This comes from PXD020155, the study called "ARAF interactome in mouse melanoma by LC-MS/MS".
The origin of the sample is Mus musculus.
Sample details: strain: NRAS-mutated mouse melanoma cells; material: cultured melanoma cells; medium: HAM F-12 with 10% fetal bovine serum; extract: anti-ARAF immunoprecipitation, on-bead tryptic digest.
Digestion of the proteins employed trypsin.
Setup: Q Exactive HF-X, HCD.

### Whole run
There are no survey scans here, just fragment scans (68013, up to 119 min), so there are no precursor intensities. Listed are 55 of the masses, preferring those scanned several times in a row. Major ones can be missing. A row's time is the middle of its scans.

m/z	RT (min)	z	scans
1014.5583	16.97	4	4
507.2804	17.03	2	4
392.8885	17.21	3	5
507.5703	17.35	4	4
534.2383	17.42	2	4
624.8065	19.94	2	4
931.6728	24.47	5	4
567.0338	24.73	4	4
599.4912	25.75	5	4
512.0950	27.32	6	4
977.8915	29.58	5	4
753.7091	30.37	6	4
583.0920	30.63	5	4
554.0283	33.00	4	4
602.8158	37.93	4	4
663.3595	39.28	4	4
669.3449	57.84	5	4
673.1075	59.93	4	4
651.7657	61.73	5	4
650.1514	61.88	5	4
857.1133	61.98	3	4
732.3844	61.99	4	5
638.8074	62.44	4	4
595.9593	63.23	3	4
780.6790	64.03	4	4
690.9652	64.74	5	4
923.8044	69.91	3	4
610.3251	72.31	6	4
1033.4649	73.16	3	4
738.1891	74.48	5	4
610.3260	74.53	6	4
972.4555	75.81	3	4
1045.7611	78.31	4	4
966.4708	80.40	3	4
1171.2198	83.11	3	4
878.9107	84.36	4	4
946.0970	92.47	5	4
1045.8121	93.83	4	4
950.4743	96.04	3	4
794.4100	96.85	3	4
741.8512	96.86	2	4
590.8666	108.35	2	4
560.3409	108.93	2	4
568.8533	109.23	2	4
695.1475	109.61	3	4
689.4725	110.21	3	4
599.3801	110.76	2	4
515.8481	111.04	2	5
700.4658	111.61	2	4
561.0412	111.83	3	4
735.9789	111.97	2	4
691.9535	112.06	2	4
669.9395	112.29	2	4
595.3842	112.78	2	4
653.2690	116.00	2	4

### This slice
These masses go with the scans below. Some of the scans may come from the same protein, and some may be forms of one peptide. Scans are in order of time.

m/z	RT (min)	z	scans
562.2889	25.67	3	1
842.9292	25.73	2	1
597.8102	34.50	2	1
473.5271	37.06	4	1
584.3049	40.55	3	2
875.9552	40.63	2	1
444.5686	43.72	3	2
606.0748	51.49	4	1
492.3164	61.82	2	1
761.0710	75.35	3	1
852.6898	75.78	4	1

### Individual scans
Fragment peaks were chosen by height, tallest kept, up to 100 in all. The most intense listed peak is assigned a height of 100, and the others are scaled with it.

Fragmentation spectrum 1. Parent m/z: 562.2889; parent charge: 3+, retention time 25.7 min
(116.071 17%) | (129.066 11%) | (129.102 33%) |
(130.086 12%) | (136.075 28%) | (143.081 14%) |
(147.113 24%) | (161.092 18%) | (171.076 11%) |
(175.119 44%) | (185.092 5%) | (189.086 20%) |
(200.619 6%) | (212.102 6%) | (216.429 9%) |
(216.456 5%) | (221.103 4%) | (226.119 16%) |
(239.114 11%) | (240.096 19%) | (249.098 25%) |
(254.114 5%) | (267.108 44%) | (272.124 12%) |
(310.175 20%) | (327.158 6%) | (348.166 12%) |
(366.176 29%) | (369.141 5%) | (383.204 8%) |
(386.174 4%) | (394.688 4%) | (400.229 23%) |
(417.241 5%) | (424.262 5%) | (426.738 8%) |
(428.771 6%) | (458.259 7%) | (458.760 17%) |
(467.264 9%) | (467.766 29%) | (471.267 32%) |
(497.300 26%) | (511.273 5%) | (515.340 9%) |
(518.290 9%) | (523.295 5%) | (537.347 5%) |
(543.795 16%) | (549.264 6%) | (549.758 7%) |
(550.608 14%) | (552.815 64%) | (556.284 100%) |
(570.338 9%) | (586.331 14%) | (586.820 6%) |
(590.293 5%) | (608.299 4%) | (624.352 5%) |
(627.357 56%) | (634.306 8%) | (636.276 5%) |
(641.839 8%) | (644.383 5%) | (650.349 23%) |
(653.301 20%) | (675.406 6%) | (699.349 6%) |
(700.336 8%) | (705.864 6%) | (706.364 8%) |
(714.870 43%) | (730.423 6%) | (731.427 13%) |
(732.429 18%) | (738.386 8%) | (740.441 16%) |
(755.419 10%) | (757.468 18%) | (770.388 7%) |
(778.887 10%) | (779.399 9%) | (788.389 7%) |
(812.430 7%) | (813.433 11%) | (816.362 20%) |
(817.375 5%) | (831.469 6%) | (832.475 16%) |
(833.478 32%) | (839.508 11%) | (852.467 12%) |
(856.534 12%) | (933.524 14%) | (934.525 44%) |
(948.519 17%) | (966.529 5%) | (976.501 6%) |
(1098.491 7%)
Peptide candidates:
#1 QQEQRYPQGVAPQR (high)
Labelled peaks: imm Y at 136.075; y1+ at 175.119; y3++ at 200.619; b2-H2O+ at 239.114; b2-NH3+ at 240.096; b5-NH3++ at 327.158; b3-NH3+ at 369.141; y3-NH3+ at 383.204; y3+ at 400.229; y8++ at 426.738; y4+ at 471.267; b9-H2O++ at 549.264; b9-NH3++ at 549.758; precursor-H2O+++ at 556.284; y5+ at 570.338; y6+ at 627.357; b11-H2O++ at 634.306; y11-NH3++ at 641.839; y11++ at 650.349; b5-NH3+ at 653.301; y12-H2O++ at 705.864; y12-NH3++ at 706.364; y12++ at 714.870; y7-NH3+ at 738.386; y7+ at 755.419; y13-NH3++ at 770.388; b6-NH3+ at 816.362; y8+ at 852.467; b9-NH3+ at 1098.491

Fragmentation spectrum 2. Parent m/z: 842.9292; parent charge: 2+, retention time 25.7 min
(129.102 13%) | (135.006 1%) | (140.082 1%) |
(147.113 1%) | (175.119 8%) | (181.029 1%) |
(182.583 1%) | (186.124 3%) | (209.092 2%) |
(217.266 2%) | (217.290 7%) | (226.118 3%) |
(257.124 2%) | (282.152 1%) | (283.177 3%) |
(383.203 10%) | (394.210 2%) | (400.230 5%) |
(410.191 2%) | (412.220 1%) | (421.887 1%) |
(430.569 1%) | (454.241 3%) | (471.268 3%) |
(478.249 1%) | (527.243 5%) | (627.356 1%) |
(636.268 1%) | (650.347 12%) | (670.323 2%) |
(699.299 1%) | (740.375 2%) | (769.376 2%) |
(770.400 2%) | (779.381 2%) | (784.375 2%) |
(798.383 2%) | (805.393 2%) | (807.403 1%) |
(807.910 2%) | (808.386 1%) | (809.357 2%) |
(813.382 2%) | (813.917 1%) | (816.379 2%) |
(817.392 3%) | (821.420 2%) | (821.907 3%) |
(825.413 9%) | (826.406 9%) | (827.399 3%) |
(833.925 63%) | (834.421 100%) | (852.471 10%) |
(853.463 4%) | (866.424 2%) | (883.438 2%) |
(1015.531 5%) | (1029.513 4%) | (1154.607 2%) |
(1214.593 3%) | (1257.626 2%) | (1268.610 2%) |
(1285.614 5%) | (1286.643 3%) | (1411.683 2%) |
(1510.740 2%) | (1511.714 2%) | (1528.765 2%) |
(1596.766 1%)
Same neutral mass as scan 1, at another charge and at about the same time. The peaks in common include that scan's y1+, y3+, y4+, y6+, y8+ and y11++.
Peptide candidates:
#1 QQEQRYPQGVAPQR (high)
Labelled peaks: y1+ at 175.119; internal PQ at 226.118; b2+ at 257.124; y3-NH3+ at 383.203; y3+ at 400.230; y4-NH3+ at 454.241; y4+ at 471.268; y6+ at 627.356; y11++ at 650.347; b5+ at 670.323; precursor-H2O++ at 833.925; precursor-NH3++ at 834.421; y8+ at 852.471; y9+ at 1015.531; y10-NH3+ at 1154.607; b10+ at 1214.593; b11-NH3+ at 1268.610; b13+ at 1510.740

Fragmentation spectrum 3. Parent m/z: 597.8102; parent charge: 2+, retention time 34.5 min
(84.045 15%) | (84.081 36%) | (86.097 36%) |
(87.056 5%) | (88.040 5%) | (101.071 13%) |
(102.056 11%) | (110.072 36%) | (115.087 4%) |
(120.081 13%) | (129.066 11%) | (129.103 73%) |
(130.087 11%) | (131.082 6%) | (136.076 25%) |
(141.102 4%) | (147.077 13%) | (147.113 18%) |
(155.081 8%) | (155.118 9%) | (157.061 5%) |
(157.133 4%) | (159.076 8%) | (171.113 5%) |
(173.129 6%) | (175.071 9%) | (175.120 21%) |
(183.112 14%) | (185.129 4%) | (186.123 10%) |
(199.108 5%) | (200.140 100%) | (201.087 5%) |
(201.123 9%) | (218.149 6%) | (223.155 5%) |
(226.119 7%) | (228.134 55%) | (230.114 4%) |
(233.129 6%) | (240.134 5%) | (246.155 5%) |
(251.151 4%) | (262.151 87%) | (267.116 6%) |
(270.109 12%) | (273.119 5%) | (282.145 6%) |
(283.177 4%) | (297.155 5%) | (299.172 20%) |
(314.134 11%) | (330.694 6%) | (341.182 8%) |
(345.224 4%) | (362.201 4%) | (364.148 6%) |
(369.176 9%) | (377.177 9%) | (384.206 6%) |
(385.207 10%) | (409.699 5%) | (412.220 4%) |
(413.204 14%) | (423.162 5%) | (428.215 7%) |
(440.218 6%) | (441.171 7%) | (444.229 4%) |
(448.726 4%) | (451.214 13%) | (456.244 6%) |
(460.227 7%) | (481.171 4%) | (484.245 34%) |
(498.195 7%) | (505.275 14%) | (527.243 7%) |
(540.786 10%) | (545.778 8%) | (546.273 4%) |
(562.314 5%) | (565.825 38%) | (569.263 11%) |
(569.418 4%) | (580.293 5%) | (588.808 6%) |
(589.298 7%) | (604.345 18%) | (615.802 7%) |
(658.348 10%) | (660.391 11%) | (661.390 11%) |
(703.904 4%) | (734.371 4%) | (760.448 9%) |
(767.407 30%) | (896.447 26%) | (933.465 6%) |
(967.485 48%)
Peptide candidates:
#1 NLAEYVKDSR (high)
Labelled peaks: imm E-H2O at 84.045; imm K-NH3 at 84.081; imm L/I at 86.097; a1+ at 87.056; imm D at 88.040; imm E at 102.056; imm Y at 136.076; internal LA-CO at 157.133; y1+ at 175.120; internal LA at 185.129; a2+ at 200.140; internal AE at 201.087; b2+ at 228.134; y2+ at 262.151; b3-NH3+ at 282.145; b3+ at 299.172; internal AEY at 364.148; y3+ at 377.177; y6++ at 384.206; b4+ at 428.215; y7-NH3++ at 440.218; y7++ at 448.726; y8++ at 484.245; y4+ at 505.275; y9++ at 540.786; precursor-H2O++ at 588.808; precursor-NH3++ at 589.298; y5+ at 604.345; y6+ at 767.407; y7+ at 896.447; b8+ at 933.465; y8+ at 967.485

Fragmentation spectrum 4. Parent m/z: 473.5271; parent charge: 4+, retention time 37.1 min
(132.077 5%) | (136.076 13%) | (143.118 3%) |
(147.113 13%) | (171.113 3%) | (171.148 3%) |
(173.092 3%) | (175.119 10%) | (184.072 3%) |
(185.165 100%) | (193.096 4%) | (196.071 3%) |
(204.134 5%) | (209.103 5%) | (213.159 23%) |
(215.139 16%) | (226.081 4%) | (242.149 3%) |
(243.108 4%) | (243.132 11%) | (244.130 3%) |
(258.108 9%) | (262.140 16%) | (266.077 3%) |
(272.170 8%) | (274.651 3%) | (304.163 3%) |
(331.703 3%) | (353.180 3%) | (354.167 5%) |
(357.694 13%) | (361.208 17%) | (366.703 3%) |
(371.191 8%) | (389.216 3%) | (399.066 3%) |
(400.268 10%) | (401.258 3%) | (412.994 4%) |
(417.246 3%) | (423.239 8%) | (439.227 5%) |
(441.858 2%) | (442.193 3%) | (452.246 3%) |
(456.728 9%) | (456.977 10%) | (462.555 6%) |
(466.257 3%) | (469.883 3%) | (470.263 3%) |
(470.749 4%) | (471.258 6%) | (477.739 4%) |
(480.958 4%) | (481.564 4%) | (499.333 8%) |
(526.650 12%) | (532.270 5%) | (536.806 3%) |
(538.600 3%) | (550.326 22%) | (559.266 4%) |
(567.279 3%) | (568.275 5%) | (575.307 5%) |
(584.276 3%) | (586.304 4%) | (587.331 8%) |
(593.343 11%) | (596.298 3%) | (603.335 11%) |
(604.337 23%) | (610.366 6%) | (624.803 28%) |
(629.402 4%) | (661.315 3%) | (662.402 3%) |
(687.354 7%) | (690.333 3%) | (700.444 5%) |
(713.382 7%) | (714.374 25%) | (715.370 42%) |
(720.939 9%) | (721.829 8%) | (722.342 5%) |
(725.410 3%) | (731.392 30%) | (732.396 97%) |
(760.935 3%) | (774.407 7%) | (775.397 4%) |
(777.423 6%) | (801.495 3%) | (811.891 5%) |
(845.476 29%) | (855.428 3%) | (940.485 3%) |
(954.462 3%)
Peptide candidates:
#1 LEAHIRVPSSTAGRVIGK (fairly high)
Labelled peaks: y1+ at 147.113; y2+ at 204.134; a2+ at 215.139; b2+ at 243.132; y8++ at 401.258; y16++++ at 412.994; y14+++ at 480.958; y15+++ at 526.650; y11++ at 536.806; y16+++ at 550.326; b11-H2O++ at 587.331; y17+++ at 593.343; y6+ at 629.402; y7+ at 700.444; y14++ at 720.939; y8+ at 801.495
Likely also present: VIQEIVDK (2+, m/z 472.28): b2+ at 213.159; y2+ at 262.140; y3+ at 361.208; b4+ at 470.263; y5+ at 603.335; y6+ at 731.392

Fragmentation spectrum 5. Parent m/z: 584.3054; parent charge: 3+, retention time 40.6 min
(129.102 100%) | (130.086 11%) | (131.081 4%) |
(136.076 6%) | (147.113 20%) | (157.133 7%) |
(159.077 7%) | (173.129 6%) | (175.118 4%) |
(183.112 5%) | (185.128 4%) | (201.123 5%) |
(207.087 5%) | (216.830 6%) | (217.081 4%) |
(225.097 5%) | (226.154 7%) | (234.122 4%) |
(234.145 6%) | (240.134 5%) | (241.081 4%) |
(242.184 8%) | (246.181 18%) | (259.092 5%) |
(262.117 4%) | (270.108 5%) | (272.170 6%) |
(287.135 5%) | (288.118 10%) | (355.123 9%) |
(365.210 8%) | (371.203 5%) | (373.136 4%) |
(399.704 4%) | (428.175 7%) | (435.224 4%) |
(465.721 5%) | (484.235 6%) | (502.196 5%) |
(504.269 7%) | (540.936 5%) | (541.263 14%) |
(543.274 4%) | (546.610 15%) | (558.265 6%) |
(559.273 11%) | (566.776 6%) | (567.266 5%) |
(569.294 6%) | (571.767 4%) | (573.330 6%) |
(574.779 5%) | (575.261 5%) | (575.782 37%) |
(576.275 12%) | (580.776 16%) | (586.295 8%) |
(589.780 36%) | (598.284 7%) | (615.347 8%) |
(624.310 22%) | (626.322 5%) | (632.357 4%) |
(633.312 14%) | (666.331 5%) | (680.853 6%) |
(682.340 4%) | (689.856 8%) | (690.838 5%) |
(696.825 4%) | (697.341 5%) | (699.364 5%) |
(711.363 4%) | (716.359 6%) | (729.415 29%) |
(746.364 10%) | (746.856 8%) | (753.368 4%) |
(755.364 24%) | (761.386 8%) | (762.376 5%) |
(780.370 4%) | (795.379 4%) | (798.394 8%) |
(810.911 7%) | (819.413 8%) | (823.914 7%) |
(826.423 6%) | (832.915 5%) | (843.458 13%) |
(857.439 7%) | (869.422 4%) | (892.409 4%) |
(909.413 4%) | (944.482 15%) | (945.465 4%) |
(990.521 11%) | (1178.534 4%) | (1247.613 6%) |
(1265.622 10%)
Peptide candidates:
#1 LKEENFFNPKEEVK (high)
Labelled peaks: y1-H2O+ at 129.102; y1-NH3+ at 130.086; y1+ at 147.113; b2+ at 242.184; y2+ at 246.181; internal EEN-H2O at 355.123; y6++ at 365.210; internal EEN at 373.136; y4+ at 504.269; y13+++ at 546.610; y9++ at 569.294; y10++ at 626.322; y5+ at 632.357; y11-NH3++ at 682.340; y11++ at 690.838; y6+ at 729.415; y12-H2O++ at 746.364; y12-NH3++ at 746.856; b12++ at 753.368; y12++ at 755.364; b6+ at 761.386; y13++ at 819.413; y7-NH3+ at 826.423; y7+ at 843.458; y8+ at 990.521
Likely also present: LSASEALGSAALPSHSSAISQHSK (4+, m/z 584.80): b2+ at 201.123; y2+ at 234.145; y3+ at 371.203; b6+ at 559.273; y5+ at 586.295; y9+ at 944.482; y12+ at 1265.622

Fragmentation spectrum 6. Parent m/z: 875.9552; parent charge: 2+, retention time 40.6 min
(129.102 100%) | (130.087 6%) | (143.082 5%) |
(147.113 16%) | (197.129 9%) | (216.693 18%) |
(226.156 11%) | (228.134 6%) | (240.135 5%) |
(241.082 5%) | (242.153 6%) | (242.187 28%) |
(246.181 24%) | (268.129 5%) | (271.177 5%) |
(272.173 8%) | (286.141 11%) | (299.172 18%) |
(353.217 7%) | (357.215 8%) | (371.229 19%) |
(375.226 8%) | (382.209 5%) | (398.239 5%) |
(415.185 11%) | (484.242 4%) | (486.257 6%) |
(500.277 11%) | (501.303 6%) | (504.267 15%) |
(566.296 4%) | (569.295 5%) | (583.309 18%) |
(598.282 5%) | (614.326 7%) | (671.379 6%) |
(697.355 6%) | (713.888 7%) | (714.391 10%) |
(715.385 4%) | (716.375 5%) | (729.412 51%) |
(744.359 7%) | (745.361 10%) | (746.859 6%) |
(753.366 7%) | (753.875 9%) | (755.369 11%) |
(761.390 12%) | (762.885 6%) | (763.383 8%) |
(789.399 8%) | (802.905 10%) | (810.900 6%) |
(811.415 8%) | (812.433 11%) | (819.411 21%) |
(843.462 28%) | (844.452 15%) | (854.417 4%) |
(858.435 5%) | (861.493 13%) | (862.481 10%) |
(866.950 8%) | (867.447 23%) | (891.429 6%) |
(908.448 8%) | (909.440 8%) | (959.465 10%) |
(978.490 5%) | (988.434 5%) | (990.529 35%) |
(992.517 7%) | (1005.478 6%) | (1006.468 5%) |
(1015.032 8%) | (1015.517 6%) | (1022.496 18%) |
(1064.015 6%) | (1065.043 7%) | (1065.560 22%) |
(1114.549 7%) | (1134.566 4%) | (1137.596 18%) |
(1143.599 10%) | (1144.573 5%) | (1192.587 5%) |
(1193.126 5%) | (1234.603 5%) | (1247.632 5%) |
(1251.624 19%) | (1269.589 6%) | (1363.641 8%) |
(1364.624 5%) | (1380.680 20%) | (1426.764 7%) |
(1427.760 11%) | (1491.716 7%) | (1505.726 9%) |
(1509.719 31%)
Same neutral mass as scan 5, in a different charge state and at about the same time. The peaks in common include scan 5's y2+, y4+, y6+, y7+, y8+, y9++, y12++ and y13++.
Peptide candidates:
#1 LKEENFFNPKEEVK (high)
Labelled peaks: y1-H2O+ at 129.102; y1-NH3+ at 130.087; y1+ at 147.113; internal PK at 226.156; b2+ at 242.187; y2+ at 246.181; b3-H2O+ at 353.217; y3-H2O+ at 357.215; b3+ at 371.229; y3+ at 375.226; internal PKEE at 484.242; y4-H2O+ at 486.257; b4+ at 500.277; y4+ at 504.267; y9++ at 569.295; internal PKEEV at 583.309; b5+ at 614.326; y6+ at 729.412; b6-NH3+ at 744.359; y12-NH3++ at 746.859; b12++ at 753.366; b12++ iso1 at 753.875; y12++ at 755.369; b6+ at 761.390; b13++ at 802.905; y13-NH3++ at 810.900; y13++ at 819.411; y7+ at 843.462; precursor-H2O++ at 866.950; precursor-NH3++ at 867.447; b7-NH3+ at 891.429; b7+ at 908.448; y8+ at 990.529; b8-NH3+ at 1005.478; b8+ at 1022.496; y9+ at 1137.596; y10-NH3+ at 1234.603; b10+ at 1247.632; y10+ at 1251.624; y11-NH3+ at 1363.641; y11+ at 1380.680; y12-H2O+ at 1491.716; b12+ at 1505.726; y12+ at 1509.719

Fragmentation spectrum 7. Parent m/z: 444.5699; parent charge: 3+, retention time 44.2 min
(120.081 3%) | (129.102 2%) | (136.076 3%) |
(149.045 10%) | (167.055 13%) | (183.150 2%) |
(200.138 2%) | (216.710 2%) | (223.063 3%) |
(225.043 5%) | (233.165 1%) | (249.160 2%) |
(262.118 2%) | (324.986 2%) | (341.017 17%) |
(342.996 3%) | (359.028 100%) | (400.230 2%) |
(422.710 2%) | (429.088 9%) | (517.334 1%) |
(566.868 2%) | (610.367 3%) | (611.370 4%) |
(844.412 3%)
Peptide candidates:
#1 IFNIPDEKEAR (low)
Labelled peaks: imm F at 120.081; a2+ at 233.165; y7++ at 422.710; y7+ at 844.412

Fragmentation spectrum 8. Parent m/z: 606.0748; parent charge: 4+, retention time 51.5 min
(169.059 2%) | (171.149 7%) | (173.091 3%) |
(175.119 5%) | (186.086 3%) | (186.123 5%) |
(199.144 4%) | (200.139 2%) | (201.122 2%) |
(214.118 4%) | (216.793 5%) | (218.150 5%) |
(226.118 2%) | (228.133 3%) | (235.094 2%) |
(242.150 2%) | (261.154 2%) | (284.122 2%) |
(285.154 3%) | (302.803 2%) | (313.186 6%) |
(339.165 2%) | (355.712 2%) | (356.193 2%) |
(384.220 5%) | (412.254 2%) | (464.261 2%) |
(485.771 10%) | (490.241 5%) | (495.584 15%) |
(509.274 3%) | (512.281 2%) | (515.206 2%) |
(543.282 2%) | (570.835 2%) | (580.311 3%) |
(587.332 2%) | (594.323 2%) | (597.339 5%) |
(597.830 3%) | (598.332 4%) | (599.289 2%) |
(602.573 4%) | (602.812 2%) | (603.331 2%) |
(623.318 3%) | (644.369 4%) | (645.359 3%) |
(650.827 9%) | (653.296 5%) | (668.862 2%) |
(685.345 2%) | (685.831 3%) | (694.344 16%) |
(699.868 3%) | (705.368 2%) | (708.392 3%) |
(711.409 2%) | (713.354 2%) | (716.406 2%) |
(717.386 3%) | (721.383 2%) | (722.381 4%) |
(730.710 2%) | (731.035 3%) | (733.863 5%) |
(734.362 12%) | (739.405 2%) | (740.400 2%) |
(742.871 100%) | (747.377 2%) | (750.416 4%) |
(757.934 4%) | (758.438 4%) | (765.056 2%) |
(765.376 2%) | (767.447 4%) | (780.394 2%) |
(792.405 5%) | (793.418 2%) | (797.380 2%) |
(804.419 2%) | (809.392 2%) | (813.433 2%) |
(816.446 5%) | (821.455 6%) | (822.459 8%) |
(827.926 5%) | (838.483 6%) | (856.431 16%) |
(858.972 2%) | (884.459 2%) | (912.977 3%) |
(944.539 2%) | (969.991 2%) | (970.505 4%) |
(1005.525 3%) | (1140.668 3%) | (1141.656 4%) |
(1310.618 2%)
Peptide candidates:
#1 VVNVANLGAVPSSQDNVHRFAAR (high)
Labelled peaks: a2+ at 171.149; y1+ at 175.119; internal AN at 186.086; internal VN-CO at 186.123; b2+ at 199.144; internal NL-CO at 200.139; internal VN at 214.118; internal NL at 228.133; internal LGA at 242.150; internal NVA at 285.154; b3+ at 313.186; internal ANLG at 356.193; b4+ at 412.254; y4+ at 464.261; y8++ at 485.771; y13+++ at 495.584; internal PSSQD at 515.206; y9++ at 543.282; b6-NH3+ at 580.311; b6+ at 597.339; y5-NH3+ at 603.331; y11++ at 650.827; y12-H2O++ at 685.345; y12-NH3++ at 685.831; y12++ at 694.344; y13-H2O++ at 733.863; y13-NH3++ at 734.362; y6-NH3+ at 740.400; y13++ at 742.871; b8-NH3+ at 750.416; b8+ at 767.447; y14++ at 792.405; b9-NH3+ at 821.455; y15++ at 827.926; b9+ at 838.483; y16++ at 856.431; y17++ at 912.977; y18++ at 969.991; b19-H2O++ at 970.505; y19++ at 1005.525

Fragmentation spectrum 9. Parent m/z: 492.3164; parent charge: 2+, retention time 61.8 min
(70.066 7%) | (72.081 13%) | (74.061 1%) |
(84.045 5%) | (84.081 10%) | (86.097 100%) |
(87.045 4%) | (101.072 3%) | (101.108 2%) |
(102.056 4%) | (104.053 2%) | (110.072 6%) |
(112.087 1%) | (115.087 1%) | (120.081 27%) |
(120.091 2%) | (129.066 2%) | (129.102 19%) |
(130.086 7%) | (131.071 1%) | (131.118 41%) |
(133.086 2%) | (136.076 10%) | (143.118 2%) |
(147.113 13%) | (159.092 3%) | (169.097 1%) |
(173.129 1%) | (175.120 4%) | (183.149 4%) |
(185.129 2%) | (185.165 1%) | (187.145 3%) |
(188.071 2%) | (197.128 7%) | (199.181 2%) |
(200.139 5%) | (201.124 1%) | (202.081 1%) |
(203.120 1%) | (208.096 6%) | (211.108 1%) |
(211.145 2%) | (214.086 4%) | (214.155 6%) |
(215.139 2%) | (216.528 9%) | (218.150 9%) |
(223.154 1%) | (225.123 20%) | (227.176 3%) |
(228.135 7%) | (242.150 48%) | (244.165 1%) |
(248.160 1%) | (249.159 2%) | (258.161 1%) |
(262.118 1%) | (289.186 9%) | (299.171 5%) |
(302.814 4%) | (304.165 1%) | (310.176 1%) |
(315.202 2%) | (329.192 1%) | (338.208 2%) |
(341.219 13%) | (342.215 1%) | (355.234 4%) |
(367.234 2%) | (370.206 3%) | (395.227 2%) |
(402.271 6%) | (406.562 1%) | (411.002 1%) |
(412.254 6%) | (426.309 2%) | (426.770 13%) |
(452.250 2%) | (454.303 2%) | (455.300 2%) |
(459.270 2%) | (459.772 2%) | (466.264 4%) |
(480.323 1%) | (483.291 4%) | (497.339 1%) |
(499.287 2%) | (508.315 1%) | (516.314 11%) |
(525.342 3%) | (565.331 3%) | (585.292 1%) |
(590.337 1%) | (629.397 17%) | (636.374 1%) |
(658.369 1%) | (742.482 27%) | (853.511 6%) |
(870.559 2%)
Peptide candidates:
#1 LQILNLAAK (high)
Labelled peaks: imm Q-NH3 at 84.045; imm K-NH3 at 84.081; imm L/I at 86.097; imm Q at 101.072; imm K at 101.108; y1-H2O+ at 129.102; y1-NH3+ at 130.086; y1+ at 147.113; internal LA at 185.129; internal IL-CO at 199.181; y2-H2O+ at 200.139; y2-NH3+ at 201.124; a2+ at 214.155; y2+ at 218.150; b2-NH3+ at 225.123; internal IL at 227.176; internal LN at 228.135; b2+ at 242.150; y3+ at 289.186; internal NLA at 299.171; y6++ at 315.202; b3-NH3+ at 338.208; internal ILN at 341.219; b3+ at 355.234; internal NLAA at 370.206; y4+ at 402.271; internal LNLA at 412.254; internal ILNL at 454.303; y5-NH3+ at 499.287; y5+ at 516.314; b5-NH3+ at 565.331; y6+ at 629.397; y7+ at 742.482; y8-NH3+ at 853.511

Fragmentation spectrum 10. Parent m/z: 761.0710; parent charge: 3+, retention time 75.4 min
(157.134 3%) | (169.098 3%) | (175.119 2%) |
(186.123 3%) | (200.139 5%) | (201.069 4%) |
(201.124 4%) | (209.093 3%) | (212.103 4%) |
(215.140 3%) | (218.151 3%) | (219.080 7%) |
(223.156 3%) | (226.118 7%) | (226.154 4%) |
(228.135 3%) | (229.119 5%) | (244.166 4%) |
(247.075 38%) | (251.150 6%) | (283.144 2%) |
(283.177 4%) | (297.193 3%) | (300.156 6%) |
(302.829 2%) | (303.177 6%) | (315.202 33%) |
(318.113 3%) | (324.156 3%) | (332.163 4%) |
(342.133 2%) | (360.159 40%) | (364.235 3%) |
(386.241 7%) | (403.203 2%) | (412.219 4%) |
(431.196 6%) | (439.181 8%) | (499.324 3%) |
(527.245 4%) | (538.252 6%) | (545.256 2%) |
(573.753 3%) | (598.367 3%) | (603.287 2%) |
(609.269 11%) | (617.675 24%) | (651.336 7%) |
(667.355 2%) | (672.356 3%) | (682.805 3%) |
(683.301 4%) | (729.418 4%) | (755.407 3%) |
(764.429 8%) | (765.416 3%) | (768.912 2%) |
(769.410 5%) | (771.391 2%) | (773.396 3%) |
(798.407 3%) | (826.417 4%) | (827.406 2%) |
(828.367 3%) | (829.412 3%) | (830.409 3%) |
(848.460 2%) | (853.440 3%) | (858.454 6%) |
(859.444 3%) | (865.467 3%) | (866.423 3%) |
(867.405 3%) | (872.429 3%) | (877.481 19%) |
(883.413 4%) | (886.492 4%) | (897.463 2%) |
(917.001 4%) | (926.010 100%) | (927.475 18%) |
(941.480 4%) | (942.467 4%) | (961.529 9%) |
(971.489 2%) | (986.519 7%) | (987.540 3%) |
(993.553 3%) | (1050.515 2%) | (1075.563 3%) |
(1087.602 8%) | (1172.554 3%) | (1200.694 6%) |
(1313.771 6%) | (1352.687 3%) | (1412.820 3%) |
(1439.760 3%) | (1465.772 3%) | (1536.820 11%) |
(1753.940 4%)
Peptide candidates:
#1 MDLAPPEDVLLTKETELAPAK (high)
Labelled peaks: internal AP at 169.098; y2-H2O+ at 200.139; y2-NH3+ at 201.124; internal LT at 215.140; y2+ at 218.151; a2+ at 219.080; internal DL at 229.119; b2+ at 247.075; y3-H2O+ at 297.193; internal DLA at 300.156; y3+ at 315.202; internal PPE at 324.156; a3+ at 332.163; b3+ at 360.159; y4+ at 386.241; a4+ at 403.203; b4+ at 431.196; internal PPED at 439.181; y5+ at 499.324; internal PPEDV at 538.252; internal PPEDVL at 651.336; y7+ at 729.418; precursor-NH3+++ at 755.407; y14++ at 764.429; y8+ at 858.454; y16++ at 877.481; y17-H2O++ at 917.001; y17++ at 926.010; y18++ at 961.529; y10+ at 1087.602; y11+ at 1200.694; y12+ at 1313.771; y13+ at 1412.820; y16+ at 1753.940

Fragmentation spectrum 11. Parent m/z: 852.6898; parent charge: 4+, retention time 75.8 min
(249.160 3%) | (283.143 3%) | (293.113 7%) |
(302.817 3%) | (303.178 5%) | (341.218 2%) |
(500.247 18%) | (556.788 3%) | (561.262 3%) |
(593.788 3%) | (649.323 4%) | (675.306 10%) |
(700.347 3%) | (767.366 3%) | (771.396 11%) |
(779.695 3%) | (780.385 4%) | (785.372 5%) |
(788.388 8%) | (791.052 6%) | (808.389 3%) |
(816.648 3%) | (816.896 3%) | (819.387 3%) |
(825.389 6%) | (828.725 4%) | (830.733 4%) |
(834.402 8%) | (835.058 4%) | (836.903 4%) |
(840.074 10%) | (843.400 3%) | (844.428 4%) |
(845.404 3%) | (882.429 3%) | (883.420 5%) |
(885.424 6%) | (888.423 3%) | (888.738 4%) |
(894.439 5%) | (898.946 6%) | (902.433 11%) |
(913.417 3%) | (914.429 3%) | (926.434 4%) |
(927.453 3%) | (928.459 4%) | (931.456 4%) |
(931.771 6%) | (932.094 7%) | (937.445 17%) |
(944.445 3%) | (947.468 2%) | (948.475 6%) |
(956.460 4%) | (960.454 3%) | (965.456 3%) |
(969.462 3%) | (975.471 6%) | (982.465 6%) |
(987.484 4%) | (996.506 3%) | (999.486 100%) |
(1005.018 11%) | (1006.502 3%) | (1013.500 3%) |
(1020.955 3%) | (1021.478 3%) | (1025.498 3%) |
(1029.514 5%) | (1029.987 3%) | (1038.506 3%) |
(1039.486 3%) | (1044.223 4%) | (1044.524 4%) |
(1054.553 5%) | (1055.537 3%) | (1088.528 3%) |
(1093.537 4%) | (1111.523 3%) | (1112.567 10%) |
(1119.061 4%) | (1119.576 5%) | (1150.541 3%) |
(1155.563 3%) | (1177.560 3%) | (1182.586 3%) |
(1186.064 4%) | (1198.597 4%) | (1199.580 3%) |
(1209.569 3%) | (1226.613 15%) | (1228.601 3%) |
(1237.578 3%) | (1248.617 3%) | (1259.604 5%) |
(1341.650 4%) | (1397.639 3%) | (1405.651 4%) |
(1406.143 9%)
Peptide candidates:
#1 TVNELQNLTSAEVIVPRDQTPDENEEVIVR (low)
Labelled peaks: y15++ at 898.946; y16++ at 948.475; b9-NH3+ at 996.506; y17++ at 1005.018; b19++ at 1054.553; y19++ at 1119.061; y10-NH3+ at 1182.586; y10+ at 1199.580; y22++ at 1248.617

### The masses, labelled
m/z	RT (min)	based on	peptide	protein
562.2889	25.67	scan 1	QQEQRYPQGVAPQR	Igf2bp2
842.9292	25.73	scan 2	QQEQRYPQGVAPQR	Igf2bp2
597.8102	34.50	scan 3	NLAEYVKDSR	Nxf1
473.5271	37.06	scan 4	LEAHIRVPSSTAGRVIGK	Igf2bp2
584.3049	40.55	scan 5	LKEENFFNPKEEVK	Igf2bp2
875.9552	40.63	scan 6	LKEENFFNPKEEVK	Igf2bp2
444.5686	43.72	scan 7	IFNIPDEKEAR (uncertain)	Usp15, if the peptide is right
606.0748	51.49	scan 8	VVNVANLGAVPSSQDNVHRFAAR	Ap3b1
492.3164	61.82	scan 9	LQILNLAAK	Ap3b1
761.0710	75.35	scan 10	MDLAPPEDVLLTKETELAPAK	Map4
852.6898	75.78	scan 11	TVNELQNLTSAEVIVPRDQTPDENEEVIVR (uncertain)	Igf2bp2, if the peptide is right

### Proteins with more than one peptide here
- Scans 1, 2, 4, 5 and 6: 3 peptides of Insulin-like growth factor 2 mRNA-binding protein 2 (Igf2bp2, Q5SF07). These scans cover residues 489-520 and 577-590 of its 592 residues. Scan 11 may belong here too.
- Scans 8 and 9: 2 peptides of AP-3 complex subunit beta-1 (Ap3b1, Q9Z1T1). These scans cover residues 535-543 and 1037-1059 of its 1105 residues.